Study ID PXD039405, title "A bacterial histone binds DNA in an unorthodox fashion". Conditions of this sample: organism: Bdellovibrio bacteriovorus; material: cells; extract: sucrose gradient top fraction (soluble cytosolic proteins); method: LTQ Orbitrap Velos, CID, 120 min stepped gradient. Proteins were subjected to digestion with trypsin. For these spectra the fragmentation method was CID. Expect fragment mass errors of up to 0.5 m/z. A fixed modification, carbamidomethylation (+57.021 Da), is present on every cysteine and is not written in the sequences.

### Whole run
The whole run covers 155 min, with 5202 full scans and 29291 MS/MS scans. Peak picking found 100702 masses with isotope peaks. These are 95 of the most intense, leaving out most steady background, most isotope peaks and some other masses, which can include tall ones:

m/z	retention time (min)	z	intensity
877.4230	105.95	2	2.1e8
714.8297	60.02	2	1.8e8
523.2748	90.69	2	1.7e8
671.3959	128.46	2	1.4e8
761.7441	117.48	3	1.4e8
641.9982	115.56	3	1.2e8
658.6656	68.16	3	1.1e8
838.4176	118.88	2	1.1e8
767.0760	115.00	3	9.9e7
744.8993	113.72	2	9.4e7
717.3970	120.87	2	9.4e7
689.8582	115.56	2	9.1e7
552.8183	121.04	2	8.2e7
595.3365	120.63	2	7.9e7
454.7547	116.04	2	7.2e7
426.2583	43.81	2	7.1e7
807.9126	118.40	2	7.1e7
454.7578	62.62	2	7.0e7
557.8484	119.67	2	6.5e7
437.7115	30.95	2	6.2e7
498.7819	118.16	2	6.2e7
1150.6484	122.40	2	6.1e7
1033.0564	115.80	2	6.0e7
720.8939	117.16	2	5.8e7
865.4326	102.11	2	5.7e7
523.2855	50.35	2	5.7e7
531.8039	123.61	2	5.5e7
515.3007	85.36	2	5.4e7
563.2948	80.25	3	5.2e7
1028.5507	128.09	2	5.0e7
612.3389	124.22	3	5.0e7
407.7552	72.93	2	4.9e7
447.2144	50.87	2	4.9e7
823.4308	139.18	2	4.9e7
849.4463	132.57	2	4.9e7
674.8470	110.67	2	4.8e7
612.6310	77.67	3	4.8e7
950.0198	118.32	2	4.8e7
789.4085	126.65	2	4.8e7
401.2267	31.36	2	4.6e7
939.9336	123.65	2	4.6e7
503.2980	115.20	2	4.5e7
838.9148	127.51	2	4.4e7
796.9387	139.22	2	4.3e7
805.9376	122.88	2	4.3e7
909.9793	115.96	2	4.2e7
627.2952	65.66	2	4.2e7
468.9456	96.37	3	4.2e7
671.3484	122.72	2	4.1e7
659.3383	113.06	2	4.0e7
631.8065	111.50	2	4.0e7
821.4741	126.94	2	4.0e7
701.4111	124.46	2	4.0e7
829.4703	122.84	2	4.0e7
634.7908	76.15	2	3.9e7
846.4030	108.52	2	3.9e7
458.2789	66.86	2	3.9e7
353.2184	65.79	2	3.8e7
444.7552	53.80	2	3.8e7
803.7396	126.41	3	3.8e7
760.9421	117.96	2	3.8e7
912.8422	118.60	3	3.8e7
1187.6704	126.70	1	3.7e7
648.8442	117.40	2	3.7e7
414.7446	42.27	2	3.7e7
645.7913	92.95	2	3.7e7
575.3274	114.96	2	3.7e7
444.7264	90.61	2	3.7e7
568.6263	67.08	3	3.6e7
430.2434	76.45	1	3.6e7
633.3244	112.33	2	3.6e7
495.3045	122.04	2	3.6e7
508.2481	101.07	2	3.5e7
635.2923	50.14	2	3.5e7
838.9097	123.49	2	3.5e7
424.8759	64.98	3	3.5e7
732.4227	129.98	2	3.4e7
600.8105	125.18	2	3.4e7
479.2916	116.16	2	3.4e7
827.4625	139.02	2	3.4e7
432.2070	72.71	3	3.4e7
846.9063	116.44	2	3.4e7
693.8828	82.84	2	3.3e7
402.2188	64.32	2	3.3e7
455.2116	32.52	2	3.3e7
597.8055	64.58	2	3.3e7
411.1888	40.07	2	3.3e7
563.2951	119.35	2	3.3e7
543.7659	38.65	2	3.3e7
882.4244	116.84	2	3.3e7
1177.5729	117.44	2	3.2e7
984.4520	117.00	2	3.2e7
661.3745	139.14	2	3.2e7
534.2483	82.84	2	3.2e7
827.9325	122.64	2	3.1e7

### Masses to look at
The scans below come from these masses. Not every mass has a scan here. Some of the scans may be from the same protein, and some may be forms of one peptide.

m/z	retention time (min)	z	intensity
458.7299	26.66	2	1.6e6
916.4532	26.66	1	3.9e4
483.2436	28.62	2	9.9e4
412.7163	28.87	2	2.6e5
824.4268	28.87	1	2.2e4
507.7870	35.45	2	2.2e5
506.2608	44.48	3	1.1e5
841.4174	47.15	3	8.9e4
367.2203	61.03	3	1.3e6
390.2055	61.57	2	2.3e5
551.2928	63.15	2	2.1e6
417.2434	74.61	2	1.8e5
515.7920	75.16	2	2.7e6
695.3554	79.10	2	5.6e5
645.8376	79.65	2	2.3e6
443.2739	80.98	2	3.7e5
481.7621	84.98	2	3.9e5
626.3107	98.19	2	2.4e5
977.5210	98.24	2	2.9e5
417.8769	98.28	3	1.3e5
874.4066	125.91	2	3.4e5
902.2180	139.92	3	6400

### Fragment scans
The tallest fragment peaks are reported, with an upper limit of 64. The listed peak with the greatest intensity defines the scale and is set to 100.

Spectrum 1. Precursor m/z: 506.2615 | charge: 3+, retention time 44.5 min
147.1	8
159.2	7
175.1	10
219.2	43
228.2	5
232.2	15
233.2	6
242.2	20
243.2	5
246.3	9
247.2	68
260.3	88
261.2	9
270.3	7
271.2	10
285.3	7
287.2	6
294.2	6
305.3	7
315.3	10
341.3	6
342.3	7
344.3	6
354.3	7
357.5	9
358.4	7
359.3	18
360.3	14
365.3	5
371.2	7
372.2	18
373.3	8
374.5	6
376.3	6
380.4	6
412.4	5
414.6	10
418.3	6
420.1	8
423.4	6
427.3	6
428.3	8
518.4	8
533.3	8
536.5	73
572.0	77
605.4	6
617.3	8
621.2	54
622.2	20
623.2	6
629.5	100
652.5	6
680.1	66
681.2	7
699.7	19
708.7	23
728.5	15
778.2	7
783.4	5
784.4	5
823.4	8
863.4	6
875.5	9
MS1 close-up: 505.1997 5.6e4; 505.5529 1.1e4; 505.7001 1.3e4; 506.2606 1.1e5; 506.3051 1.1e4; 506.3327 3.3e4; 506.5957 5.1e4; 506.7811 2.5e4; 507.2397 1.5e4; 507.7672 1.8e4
Candidate peptides:
#1 TGTDALRGQVENQK (confidence 99%)
From: Microtubule binding protein (Bd1167, Q6MNS1)
Interpreted peaks:
y_1	147.1
b_2	159.2
a_3	232.2
b_3-H2O	242.2
b_3	260.3
y_3-H2O	371.2
y_3-NH3	372.2
y_4	518.4
y_9++	536.5
y_10++	572.0
y_5	617.3
y_11++	629.5
y_12++	680.1
y_13++	708.7

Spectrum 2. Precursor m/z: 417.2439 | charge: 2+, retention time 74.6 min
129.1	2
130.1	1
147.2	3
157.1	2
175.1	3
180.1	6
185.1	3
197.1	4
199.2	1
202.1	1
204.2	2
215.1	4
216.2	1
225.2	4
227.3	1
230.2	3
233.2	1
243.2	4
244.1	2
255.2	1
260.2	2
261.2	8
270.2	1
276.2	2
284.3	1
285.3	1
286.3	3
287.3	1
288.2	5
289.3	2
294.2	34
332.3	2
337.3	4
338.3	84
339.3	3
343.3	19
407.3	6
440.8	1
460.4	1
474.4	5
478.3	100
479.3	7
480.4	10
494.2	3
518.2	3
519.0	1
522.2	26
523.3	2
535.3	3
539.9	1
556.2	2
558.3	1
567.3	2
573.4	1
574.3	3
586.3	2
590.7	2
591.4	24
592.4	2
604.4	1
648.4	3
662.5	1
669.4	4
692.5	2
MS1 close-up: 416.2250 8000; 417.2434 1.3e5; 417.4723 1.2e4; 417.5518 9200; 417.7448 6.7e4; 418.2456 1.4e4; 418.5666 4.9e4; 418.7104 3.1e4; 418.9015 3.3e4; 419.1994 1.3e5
Candidate peptides:
#1 ELLALM(ox)K (confidence 99%)
From: Microtubule binding protein (Bd1167, Q6MNS1)
Interpreted peaks:
y_1-H2O	129.1
y_1	147.2
a_2	215.1
b_2-H2O	225.2
b_2	243.2
y_2	294.2
b_3-H2O	338.3
y_3	407.3
y_4	478.3
y_4 M+1	479.3
b_5-H2O	522.2
b_5-H2O M+1	523.3
y_5-NH3	574.3
y_5	591.4
y_5 M+1	592.4
b_6-H2O	669.4

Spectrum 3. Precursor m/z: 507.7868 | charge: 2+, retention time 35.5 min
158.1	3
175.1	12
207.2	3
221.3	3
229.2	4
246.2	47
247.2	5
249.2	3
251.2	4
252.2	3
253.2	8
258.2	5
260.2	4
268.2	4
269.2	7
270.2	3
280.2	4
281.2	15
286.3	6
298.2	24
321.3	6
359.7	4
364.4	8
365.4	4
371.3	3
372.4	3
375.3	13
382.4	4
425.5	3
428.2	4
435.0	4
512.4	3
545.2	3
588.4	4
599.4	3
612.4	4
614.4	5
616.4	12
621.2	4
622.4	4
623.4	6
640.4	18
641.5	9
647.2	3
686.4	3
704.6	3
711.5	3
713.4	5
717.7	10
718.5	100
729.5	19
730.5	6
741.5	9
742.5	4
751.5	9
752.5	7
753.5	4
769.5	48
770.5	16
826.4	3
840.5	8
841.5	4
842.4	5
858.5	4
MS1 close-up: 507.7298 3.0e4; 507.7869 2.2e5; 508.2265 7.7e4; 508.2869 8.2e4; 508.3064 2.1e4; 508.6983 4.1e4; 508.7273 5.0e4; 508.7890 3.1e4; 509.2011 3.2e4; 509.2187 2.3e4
Candidate peptides:
#1 ERLIQEAR (confidence 99%)
From: Microtubule binding protein (Bd1167, Q6MNS1)
Interpreted peaks:
y_1-NH3	158.1
y_1	175.1
y_2-NH3	229.2
y_2	246.2
a_2	258.2
b_2-H2O	268.2
b_2-NH3	269.2
b_2	286.3
a_3	371.3
y_3	375.3
b_3-NH3	382.4
b_4	512.4
y_5-NH3	599.4
a_5	612.4
y_5	616.4
b_5-H2O	622.4
b_5-NH3	623.4
b_5	640.4
b_5 M+1	641.5
y_6-H2O	711.5
y_6	729.5
y_6 M+1	730.5
a_6	741.5
b_6-H2O	751.5
b_6	769.5
b_6 M+1	770.5
b_7	840.5
b_7 M+1	841.5

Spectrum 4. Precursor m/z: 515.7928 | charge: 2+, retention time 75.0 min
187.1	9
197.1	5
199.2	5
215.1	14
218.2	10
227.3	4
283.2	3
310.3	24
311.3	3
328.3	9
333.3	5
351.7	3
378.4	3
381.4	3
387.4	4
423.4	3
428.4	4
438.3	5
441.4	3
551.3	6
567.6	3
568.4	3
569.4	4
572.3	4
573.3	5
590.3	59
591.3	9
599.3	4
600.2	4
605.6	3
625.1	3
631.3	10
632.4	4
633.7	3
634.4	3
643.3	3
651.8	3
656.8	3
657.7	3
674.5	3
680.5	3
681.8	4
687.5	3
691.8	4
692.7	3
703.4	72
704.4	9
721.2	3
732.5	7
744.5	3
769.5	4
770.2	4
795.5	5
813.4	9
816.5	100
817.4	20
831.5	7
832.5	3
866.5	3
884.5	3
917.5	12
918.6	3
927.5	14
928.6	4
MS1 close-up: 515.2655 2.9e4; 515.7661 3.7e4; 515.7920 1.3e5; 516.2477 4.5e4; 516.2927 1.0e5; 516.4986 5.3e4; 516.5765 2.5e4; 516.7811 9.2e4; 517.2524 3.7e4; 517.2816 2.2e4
Candidate peptides:
#1 LTLLQEDAK (confidence 99%)
From: Microtubule binding protein (Bd1167, Q6MNS1)
Interpreted peaks:
a_2	187.1
b_2-H2O	197.1
b_2	215.1
y_2	218.2
b_3-H2O	310.3
b_3	328.3
y_3	333.3
b_4	441.4
b_5-H2O	551.3
b_5	569.4
y_5-H2O	572.3
y_5-NH3	573.3
y_5	590.3
y_5 M+1	591.3
b_6-H2O	680.5
y_6	703.4
y_6 M+1	704.4
b_7-H2O	795.5
b_7	813.4
y_7	816.5
y_7 M+1	817.4
b_8-H2O	866.5
b_8	884.5
y_8	917.5
y_8 M+1	918.6

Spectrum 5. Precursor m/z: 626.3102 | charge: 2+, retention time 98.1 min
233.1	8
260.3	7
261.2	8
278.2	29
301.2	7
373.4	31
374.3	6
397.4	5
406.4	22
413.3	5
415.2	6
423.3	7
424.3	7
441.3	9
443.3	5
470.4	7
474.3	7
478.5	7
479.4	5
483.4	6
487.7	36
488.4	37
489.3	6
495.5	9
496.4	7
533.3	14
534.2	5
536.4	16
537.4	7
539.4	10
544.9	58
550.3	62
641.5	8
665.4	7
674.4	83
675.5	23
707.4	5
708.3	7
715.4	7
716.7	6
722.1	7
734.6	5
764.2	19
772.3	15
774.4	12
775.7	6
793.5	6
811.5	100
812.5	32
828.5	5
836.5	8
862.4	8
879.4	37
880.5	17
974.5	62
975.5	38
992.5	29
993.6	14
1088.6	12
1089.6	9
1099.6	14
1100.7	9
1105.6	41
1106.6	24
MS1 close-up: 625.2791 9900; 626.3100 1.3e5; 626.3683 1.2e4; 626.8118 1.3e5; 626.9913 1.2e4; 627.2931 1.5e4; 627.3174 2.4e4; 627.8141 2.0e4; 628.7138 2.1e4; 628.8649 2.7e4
Candidate peptides:
#1 YNYHWDLLK (confidence 99%)
From: Solute-binding protein family 3/N-terminal domain-containing protein (Bd1343, Q6MNB6)
Interpreted peaks:
y_2	260.3
b_2-NH3	261.2
b_2	278.2
y_3	373.4
y_3 M+1	374.3
y_6++	406.4
a_3	413.3
b_3-H2O	423.3
b_3	441.3
y_4-H2O	470.4
y_7++	487.7
y_4	488.4
y_4 M+1	489.3
y_8++	544.9
y_5	674.4
y_5 M+1	675.5
y_6-H2O	793.5
y_6	811.5
y_6 M+1	812.5
b_6-NH3	862.4
b_6	879.4
b_6 M+1	880.5
y_7	974.5
y_7 M+1	975.5
b_7	992.5
b_7 M+1	993.6
y_8	1088.6
y_8 M+1	1089.6
b_8	1105.6
b_8 M+1	1106.6

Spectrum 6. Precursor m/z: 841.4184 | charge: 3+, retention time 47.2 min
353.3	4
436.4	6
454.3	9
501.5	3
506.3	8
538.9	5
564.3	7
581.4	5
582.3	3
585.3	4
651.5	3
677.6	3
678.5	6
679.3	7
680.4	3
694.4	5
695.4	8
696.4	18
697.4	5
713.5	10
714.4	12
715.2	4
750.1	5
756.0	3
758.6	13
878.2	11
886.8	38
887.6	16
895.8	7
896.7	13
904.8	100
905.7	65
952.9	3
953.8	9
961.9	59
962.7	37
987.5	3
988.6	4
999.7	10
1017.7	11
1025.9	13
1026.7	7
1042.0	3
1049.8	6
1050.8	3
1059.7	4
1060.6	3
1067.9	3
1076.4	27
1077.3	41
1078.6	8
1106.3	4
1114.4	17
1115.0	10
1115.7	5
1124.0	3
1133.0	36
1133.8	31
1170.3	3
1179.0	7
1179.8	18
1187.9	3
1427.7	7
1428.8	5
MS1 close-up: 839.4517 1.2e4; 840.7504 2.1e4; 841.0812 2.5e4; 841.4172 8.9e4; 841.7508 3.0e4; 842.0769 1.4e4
Candidate peptides: no peptide assigned

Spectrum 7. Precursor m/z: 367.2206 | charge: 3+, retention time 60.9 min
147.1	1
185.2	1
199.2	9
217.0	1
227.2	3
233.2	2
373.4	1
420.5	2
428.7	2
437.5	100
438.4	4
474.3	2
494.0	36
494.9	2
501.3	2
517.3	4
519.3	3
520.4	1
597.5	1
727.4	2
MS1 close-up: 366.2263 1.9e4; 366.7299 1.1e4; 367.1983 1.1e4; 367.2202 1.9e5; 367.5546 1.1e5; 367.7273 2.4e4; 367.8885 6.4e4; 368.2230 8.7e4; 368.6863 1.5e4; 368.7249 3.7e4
Candidate peptides:
#1 LINRDDLIK (confidence 70%)
#2 IINRDDLIK (confidence 25%)
From: Microtubule binding protein (Bd1167, Q6MNS1)
Interpreted peaks (first sequence):
a_2	199.2
b_2	227.2
y_7++	437.5
y_8++	494.0
b_6	727.4

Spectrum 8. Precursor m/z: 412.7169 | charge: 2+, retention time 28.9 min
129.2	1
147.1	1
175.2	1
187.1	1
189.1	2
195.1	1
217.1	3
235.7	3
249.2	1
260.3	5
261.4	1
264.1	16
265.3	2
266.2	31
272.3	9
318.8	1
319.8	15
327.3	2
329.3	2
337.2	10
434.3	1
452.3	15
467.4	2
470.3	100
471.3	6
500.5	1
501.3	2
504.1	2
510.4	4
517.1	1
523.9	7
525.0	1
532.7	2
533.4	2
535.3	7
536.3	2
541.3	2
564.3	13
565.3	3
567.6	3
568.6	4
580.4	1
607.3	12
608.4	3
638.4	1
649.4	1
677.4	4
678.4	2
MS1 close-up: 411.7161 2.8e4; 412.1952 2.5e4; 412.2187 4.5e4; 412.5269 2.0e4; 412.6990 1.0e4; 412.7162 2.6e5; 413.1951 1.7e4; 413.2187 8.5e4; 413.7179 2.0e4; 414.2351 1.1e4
Candidate peptides:
#1 EGPAPTPR (confidence 99%)
From: Thymidylate kinase (tmk, Q6MP28)
Interpreted peaks:
y_4++	235.7
b_3-H2O	266.2
y_2	272.3
y_6++	319.8
b_4-H2O	337.2
b_5	452.3
y_4	470.3
y_4 M+1	471.3
b_6-H2O	535.3
b_6-H2O M+1	536.3
y_7-H2O	677.4

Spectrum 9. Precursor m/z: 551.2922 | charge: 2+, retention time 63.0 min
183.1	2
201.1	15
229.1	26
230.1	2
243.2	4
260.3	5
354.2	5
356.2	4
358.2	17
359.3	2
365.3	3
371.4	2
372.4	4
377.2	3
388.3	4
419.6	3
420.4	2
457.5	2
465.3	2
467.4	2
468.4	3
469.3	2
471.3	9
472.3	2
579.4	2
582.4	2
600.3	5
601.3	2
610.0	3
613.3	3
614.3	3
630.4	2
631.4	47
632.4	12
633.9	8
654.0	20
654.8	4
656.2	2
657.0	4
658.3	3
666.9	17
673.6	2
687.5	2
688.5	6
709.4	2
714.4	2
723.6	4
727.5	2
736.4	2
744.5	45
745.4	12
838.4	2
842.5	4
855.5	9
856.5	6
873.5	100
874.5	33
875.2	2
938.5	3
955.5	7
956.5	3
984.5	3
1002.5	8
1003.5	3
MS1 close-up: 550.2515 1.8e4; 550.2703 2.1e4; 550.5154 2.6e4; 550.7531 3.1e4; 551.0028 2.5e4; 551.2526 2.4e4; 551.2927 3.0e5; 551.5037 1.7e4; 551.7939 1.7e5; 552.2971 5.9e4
Candidate peptides:
#1 VEELENQLK (confidence 99%)
From: Microtubule binding protein (Bd1167, Q6MNS1)
Interpreted peaks:
a_2	201.1
b_2	229.1
y_2-NH3	243.2
y_2	260.3
b_3	358.2
b_3 M+1	359.3
y_3	388.3
b_4	471.3
b_4 M+1	472.3
b_5	600.3
b_5 M+1	601.3
y_5	631.4
y_5 M+1	632.4
y_6-NH3	727.5
y_6	744.5
y_6 M+1	745.4
b_7	842.5
y_7-H2O	855.5
y_7	873.5
y_7 M+1	874.5
b_8-NH3	938.5
b_8	955.5
b_8 M+1	956.5
y_8-H2O	984.5
y_8	1002.5
y_8 M+1	1003.5

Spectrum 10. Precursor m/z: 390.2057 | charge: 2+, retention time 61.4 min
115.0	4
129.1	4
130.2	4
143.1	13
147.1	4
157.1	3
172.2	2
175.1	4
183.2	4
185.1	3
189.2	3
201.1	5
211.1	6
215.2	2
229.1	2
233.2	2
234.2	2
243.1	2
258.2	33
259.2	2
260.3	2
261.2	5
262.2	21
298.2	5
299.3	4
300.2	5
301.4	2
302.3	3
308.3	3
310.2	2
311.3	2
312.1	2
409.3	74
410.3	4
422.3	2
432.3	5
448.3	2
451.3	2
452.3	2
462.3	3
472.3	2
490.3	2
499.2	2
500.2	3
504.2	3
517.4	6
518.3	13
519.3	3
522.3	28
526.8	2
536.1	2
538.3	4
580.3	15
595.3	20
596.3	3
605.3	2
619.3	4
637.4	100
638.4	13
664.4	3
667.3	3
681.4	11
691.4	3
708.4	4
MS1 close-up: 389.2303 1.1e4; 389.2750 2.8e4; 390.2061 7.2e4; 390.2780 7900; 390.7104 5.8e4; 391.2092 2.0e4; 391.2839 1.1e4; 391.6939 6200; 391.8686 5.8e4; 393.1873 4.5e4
Candidate peptides:
#1 AADLFSR (confidence 99%)
From: Tetratricopeptide repeat protein (Bd0831, Q6MPL8)
Interpreted peaks:
a_2	115.0
b_2	143.1
y_1-H2O	157.1
y_1	175.1
b_3	258.2
y_2	262.2
y_3	409.3
y_3 M+1	410.3
b_5-H2O	500.2
b_5	518.3
b_5 M+1	519.3
y_4	522.3
b_6	605.3
y_5-H2O	619.3
y_5	637.4
y_5 M+1	638.4
y_6-NH3	691.4
y_6	708.4

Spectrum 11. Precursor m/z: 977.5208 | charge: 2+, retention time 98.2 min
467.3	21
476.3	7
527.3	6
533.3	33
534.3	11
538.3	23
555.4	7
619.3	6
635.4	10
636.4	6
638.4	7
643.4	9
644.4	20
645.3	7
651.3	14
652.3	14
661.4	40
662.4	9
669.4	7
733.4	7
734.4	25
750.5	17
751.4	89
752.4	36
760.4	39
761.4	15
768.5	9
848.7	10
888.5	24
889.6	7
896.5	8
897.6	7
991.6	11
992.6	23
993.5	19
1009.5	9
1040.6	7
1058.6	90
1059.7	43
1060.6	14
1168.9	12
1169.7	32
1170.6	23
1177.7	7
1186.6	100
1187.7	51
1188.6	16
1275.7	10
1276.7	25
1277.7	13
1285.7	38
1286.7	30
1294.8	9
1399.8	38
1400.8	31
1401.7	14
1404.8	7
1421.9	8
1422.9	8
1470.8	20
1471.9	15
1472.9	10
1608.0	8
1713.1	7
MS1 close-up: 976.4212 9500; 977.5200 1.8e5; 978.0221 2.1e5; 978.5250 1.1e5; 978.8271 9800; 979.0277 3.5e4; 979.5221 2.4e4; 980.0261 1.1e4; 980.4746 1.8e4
Candidate peptides:
#1 QLNQANVQLGQVQGELSK (confidence 99%)
From: Microtubule binding protein (Bd1167, Q6MNS1)
Interpreted peaks:
b_4-NH3	467.3
y_4	476.3
a_5	527.3
y_5	533.3
y_5 M+1	534.3
b_5-NH3	538.3
b_5	555.4
y_12++ or y_6-H2O	643.4
y_6-NH3	644.4
y_6-NH3 M+1	645.3
b_6-H2O	651.3
b_6-NH3	652.3
y_6	661.4
y_6 M+1	662.4
b_6	669.4
b_7-H2O	750.5
b_7-NH3	751.4
b_7-NH3 M+1	752.4
y_7	760.4
y_7 M+1	761.4
b_7	768.5
y_8	888.5
y_8 M+1	889.6
b_8	896.5
b_9-H2O	991.6
b_9-NH3	992.6
b_9-NH3 M+1	993.5
b_9	1009.5
y_10-H2O	1040.6
y_10	1058.6
y_10 M+1	1059.7
b_11-NH3	1177.7
y_11	1186.6
y_11 M+1	1187.7
b_12-H2O	1275.7
b_12-NH3	1276.7
b_12-NH3 M+1	1277.7
y_12	1285.7
y_12 M+1	1286.7
y_13	1399.8
y_13 M+1	1400.8
b_13-NH3	1404.8
b_13	1421.9
b_13 M+1	1422.9
y_14	1470.8
y_14 M+1	1471.9
y_16	1713.1

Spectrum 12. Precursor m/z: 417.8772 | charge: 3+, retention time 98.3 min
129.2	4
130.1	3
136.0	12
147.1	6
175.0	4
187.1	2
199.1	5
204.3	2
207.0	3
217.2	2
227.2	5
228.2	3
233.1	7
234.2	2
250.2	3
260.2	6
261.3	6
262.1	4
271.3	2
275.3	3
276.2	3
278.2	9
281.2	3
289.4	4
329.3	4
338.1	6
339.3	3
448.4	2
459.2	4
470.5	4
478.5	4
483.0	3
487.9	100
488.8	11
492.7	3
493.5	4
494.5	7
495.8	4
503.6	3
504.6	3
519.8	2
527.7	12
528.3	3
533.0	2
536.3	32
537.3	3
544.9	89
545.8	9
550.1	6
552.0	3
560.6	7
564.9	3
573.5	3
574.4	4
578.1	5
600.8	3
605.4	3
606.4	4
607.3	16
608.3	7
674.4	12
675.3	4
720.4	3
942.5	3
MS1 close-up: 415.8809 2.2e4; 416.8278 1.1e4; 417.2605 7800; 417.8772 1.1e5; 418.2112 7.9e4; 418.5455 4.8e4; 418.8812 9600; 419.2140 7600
The same neutral mass as scan 5, in a different charge state and at about the same time. The peaks in common include that scan's b_2, y_2, y_5, y_7++ and y_8++.
Candidate peptides:
#1 YNYHWDLLK (confidence 99%)
From: Solute-binding protein family 3/N-terminal domain-containing protein (Bd1343, Q6MNB6)
Interpreted peaks:
immonium Y	136.0
y_1	147.1
a_2	250.2
y_2	260.2
b_2	278.2
y_7++	487.9
y_8++	544.9
b_4	578.1
y_5	674.4
y_5 M+1	675.3

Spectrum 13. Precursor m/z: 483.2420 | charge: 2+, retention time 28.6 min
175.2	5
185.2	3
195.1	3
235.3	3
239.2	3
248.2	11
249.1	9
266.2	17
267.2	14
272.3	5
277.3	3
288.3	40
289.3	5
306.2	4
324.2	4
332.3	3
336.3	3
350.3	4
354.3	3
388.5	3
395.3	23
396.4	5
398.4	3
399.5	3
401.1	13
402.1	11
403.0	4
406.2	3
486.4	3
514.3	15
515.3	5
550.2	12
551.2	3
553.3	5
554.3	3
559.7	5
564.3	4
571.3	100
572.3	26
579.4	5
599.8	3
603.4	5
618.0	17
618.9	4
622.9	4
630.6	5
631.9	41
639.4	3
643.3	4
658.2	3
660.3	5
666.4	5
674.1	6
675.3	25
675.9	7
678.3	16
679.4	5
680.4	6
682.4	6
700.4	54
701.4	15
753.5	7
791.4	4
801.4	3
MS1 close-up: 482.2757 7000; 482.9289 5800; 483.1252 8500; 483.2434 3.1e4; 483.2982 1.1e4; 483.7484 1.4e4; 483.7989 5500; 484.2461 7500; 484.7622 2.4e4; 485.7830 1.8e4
Candidate peptides:
#1 AGHEGPELR (confidence 98%)
From: Uncharacterized protein (Bd0794, Q6MPQ3)
Interpreted peaks:
y_1	175.2
b_3-H2O	248.2
b_3	266.2
y_2	288.3
b_4	395.3
b_4 M+1	396.4
y_4	514.3
y_4 M+1	515.3
y_5-H2O	553.3
y_5	571.3
y_5 M+1	572.3
b_7-H2O	660.3
b_7	678.3
b_7 M+1	679.4
y_6-H2O	682.4
y_6	700.4
y_6 M+1	701.4
b_8	791.4

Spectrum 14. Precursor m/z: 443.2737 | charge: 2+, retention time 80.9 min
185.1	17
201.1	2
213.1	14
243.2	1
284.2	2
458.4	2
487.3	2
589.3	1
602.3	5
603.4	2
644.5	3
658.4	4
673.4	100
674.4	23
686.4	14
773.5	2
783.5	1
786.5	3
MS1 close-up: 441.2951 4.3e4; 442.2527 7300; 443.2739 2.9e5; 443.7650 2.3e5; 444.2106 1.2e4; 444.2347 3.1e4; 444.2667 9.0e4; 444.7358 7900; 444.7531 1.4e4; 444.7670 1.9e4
Candidate peptides:
#1 VIADLNLK (confidence 99%)
From: Solute-binding protein family 3/N-terminal domain-containing protein (Bd1343, Q6MNB6)
Interpreted peaks:
a_2	185.1
b_2	213.1
y_2-NH3	243.2
b_3	284.2
y_4	487.3
y_5	602.3
y_5 M+1	603.4
y_6	673.4
y_6 M+1	674.4
y_7	786.5

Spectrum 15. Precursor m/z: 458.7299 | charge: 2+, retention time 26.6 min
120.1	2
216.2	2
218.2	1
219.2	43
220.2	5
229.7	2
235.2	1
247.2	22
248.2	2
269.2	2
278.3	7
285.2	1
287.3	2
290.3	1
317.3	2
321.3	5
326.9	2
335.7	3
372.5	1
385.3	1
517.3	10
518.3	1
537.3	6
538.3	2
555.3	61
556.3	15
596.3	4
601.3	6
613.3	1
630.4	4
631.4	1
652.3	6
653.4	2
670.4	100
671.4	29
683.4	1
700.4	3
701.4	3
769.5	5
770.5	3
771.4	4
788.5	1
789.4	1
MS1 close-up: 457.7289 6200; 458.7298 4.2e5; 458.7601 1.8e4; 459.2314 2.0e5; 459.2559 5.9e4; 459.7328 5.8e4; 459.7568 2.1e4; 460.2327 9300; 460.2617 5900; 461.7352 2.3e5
Candidate peptides:
#1 FVDPHSSK (confidence 99%)
From: Microtubule binding protein (Bd1167, Q6MNS1)
Interpreted peaks:
a_2	219.2
b_2	247.2
y_5++	278.3
y_3	321.3
y_6++	335.7
y_5-H2O	537.3
y_5	555.3
y_5 M+1	556.3
b_5	596.3
y_6-H2O	652.3
y_6	670.4
y_6 M+1	671.4
b_6	683.4
y_7	769.5

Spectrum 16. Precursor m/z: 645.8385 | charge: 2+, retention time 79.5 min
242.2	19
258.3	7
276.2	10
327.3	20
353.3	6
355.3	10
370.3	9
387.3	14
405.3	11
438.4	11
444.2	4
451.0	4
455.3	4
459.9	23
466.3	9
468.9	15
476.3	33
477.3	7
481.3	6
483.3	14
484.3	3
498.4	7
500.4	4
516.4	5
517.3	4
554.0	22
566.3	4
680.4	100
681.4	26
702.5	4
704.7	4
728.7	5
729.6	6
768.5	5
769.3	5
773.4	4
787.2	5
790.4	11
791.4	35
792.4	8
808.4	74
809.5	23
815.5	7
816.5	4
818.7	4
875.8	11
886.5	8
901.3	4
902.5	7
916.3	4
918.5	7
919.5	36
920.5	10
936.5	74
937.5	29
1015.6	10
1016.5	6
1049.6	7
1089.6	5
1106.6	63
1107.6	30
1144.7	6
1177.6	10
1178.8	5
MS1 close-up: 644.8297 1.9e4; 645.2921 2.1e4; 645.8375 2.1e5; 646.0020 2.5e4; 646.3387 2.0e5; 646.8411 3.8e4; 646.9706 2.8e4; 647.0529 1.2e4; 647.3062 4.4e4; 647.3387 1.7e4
Candidate peptides:
#1 IAGLQQGFAEEK (confidence 99%)
From: Microtubule binding protein (Bd1167, Q6MNS1)
Interpreted peaks:
b_3	242.2
y_2-H2O	258.3
y_2	276.2
a_4	327.3
b_4	355.3
y_3-H2O	387.3
y_3	405.3
a_5	455.3
y_8-H2O++	459.9
b_5-NH3	466.3
y_8++	468.9
y_4	476.3
y_4 M+1	477.3
b_5	483.3
b_5 M+1	484.3
y_10++	554.0
y_6	680.4
y_6 M+1	681.4
y_7-H2O	790.4
y_7-NH3	791.4
y_7-NH3 M+1	792.4
y_7	808.4
y_7 M+1	809.5
b_8	815.5
b_8 M+1	816.5
b_9	886.5
y_8-H2O	918.5
y_8-NH3	919.5
y_8-NH3 M+1	920.5
y_8	936.5
y_8 M+1	937.5
b_10	1015.6
b_10 M+1	1016.5
y_9	1049.6
y_10-NH3	1089.6
y_10	1106.6
y_10 M+1	1107.6
b_11	1144.7
y_11	1177.6
y_11 M+1	1178.8

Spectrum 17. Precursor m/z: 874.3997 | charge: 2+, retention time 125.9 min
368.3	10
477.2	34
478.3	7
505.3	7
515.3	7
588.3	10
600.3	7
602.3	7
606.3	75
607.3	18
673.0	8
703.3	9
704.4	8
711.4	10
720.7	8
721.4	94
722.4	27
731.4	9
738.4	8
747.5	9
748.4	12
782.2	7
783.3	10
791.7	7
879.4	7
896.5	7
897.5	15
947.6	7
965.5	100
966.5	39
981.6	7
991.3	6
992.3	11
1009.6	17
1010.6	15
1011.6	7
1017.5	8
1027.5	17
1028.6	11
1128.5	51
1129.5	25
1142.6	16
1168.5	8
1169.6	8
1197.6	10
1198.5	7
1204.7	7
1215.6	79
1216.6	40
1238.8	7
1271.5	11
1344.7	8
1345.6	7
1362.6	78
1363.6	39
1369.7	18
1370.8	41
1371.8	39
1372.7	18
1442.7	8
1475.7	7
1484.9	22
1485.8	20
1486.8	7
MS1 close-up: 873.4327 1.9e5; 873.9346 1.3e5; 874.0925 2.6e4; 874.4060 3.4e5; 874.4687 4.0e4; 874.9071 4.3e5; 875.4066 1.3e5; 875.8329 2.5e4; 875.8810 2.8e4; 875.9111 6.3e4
Candidate peptides:
#1 ANSIFSYMLDEGNMR (confidence 90%)
From: Microtubule binding protein (Bd1167, Q6MNS1)
Interpreted peaks:
b_4-H2O	368.3
y_4	477.2
y_4 M+1	478.3
a_5	505.3
b_5-H2O	515.3
y_5-H2O	588.3
b_6-H2O	602.3
y_5	606.3
y_5 M+1	607.3
y_11-H2O++	673.0
y_6-H2O	703.3
y_6	721.4
y_6 M+1	722.4
y_12++	738.4
b_7	783.3
b_8-H2O	896.5
b_8-NH3	897.5
y_8	965.5
y_8 M+1	966.5
b_9-H2O	1009.6
b_9	1027.5
b_9 M+1	1028.6
y_9	1128.5
y_9 M+1	1129.5
b_10	1142.6
y_10-H2O	1197.6
y_10	1215.6
y_10 M+1	1216.6
b_11	1271.5
y_11-H2O	1344.7
y_11	1362.6
y_11 M+1	1363.6
b_13	1442.7
y_12	1475.7

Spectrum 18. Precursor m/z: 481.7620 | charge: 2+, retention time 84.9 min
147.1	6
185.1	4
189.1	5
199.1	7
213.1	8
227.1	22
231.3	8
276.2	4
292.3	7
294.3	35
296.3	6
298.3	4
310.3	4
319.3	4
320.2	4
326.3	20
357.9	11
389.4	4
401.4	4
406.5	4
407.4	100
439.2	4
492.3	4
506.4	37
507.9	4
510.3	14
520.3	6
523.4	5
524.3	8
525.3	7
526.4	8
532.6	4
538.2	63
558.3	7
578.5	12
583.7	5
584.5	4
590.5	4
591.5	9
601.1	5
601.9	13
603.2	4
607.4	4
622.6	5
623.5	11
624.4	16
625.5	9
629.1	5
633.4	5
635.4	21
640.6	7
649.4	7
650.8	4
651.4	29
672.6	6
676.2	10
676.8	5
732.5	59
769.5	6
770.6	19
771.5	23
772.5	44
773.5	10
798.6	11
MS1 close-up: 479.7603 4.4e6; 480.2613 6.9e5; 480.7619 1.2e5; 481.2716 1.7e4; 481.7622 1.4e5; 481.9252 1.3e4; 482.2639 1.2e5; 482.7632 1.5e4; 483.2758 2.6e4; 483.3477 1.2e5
Candidate peptides:
#1 ETPEVLFK (confidence 99%)
From: Thymidylate kinase (tmk, Q6MP28)
Interpreted peaks:
y_1	147.1
b_2-H2O	213.1
b_2	231.3
y_2-H2O	276.2
y_2	294.3
y_6-H2O++	357.9
y_3	407.4
b_4-H2O	439.2
y_4	506.4
b_5-H2O	538.2
y_5	635.4
b_6-H2O	651.4
y_6	732.5

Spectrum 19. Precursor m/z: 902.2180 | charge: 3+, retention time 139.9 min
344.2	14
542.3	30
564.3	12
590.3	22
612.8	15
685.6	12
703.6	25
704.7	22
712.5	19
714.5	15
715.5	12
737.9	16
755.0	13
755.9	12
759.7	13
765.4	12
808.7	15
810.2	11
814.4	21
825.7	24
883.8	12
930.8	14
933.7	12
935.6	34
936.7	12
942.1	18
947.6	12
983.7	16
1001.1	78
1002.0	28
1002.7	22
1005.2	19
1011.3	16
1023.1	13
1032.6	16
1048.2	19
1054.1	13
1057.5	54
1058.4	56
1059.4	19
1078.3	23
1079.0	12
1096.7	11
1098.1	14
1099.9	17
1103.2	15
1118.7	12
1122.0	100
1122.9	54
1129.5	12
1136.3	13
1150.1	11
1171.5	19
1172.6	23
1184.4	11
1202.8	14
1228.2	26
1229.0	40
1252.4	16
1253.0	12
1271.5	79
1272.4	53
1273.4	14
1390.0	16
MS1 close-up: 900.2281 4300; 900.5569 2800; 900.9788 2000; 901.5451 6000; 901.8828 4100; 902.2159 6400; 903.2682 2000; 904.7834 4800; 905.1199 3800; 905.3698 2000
Candidate peptides: no reliable match

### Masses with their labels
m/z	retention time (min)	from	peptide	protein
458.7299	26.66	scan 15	FVDPHSSK	Microtubule binding protein (Q6MNS1)
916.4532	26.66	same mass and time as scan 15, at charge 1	FVDPHSSK	Microtubule binding protein (Q6MNS1)
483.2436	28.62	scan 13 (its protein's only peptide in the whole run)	AGHEGPELR	Uncharacterized protein (Q6MPQ3) (rests on one peptide)
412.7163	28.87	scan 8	EGPAPTPR	tmk
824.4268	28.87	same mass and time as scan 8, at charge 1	EGPAPTPR	tmk
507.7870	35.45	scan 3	ERLIQEAR	Microtubule binding protein (Q6MNS1)
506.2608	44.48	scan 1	TGTDALRGQVENQK	Microtubule binding protein (Q6MNS1)
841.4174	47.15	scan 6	unknown	-
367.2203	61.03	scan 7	LINRDDLIK (I or L uncertain)	Microtubule binding protein (Q6MNS1)
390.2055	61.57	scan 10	AADLFSR	Tetratricopeptide repeat protein (Q6MPL8)
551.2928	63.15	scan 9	VEELENQLK	Microtubule binding protein (Q6MNS1)
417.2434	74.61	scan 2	ELLALM(ox)K	Microtubule binding protein (Q6MNS1)
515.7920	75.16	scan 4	LTLLQEDAK	Microtubule binding protein (Q6MNS1)
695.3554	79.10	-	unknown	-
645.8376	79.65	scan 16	IAGLQQGFAEEK	Microtubule binding protein (Q6MNS1)
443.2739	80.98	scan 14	VIADLNLK	Solute-binding protein family 3/N-terminal domain-containing protein (Q6MNB6)
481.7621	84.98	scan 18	ETPEVLFK	tmk
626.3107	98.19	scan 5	YNYHWDLLK	Solute-binding protein family 3/N-terminal domain-containing protein (Q6MNB6)
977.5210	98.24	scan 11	QLNQANVQLGQVQGELSK	Microtubule binding protein (Q6MNS1)
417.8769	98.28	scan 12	YNYHWDLLK	Solute-binding protein family 3/N-terminal domain-containing protein (Q6MNB6)
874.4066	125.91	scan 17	ANSIFSYMLDEGNMR	Microtubule binding protein (Q6MNS1)
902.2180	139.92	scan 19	unknown	-

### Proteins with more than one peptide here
- Scans 1, 2, 3, 4, 7, 9, 11, 15, 16 and 17: 10 peptides of Microtubule binding protein (Bd1167, Q6MNS1). These scans cover residues 42-55, 60-68, 97-105, 109-116, 146-154, 244-261, 291-302, 426-433, 451-465 and 471-477 of its 522 residues.
- Scans 5, 12 and 14: 2 peptides of Solute-binding protein family 3/N-terminal domain-containing protein (Bd1343, Q6MNB6). These scans cover residues 16-24 and 234-241 of its 270 residues.
- Scans 8 and 18: 2 peptides of Thymidylate kinase (tmk, Q6MP28). These scans cover residues 59-66 and 195-202 of its 214 residues.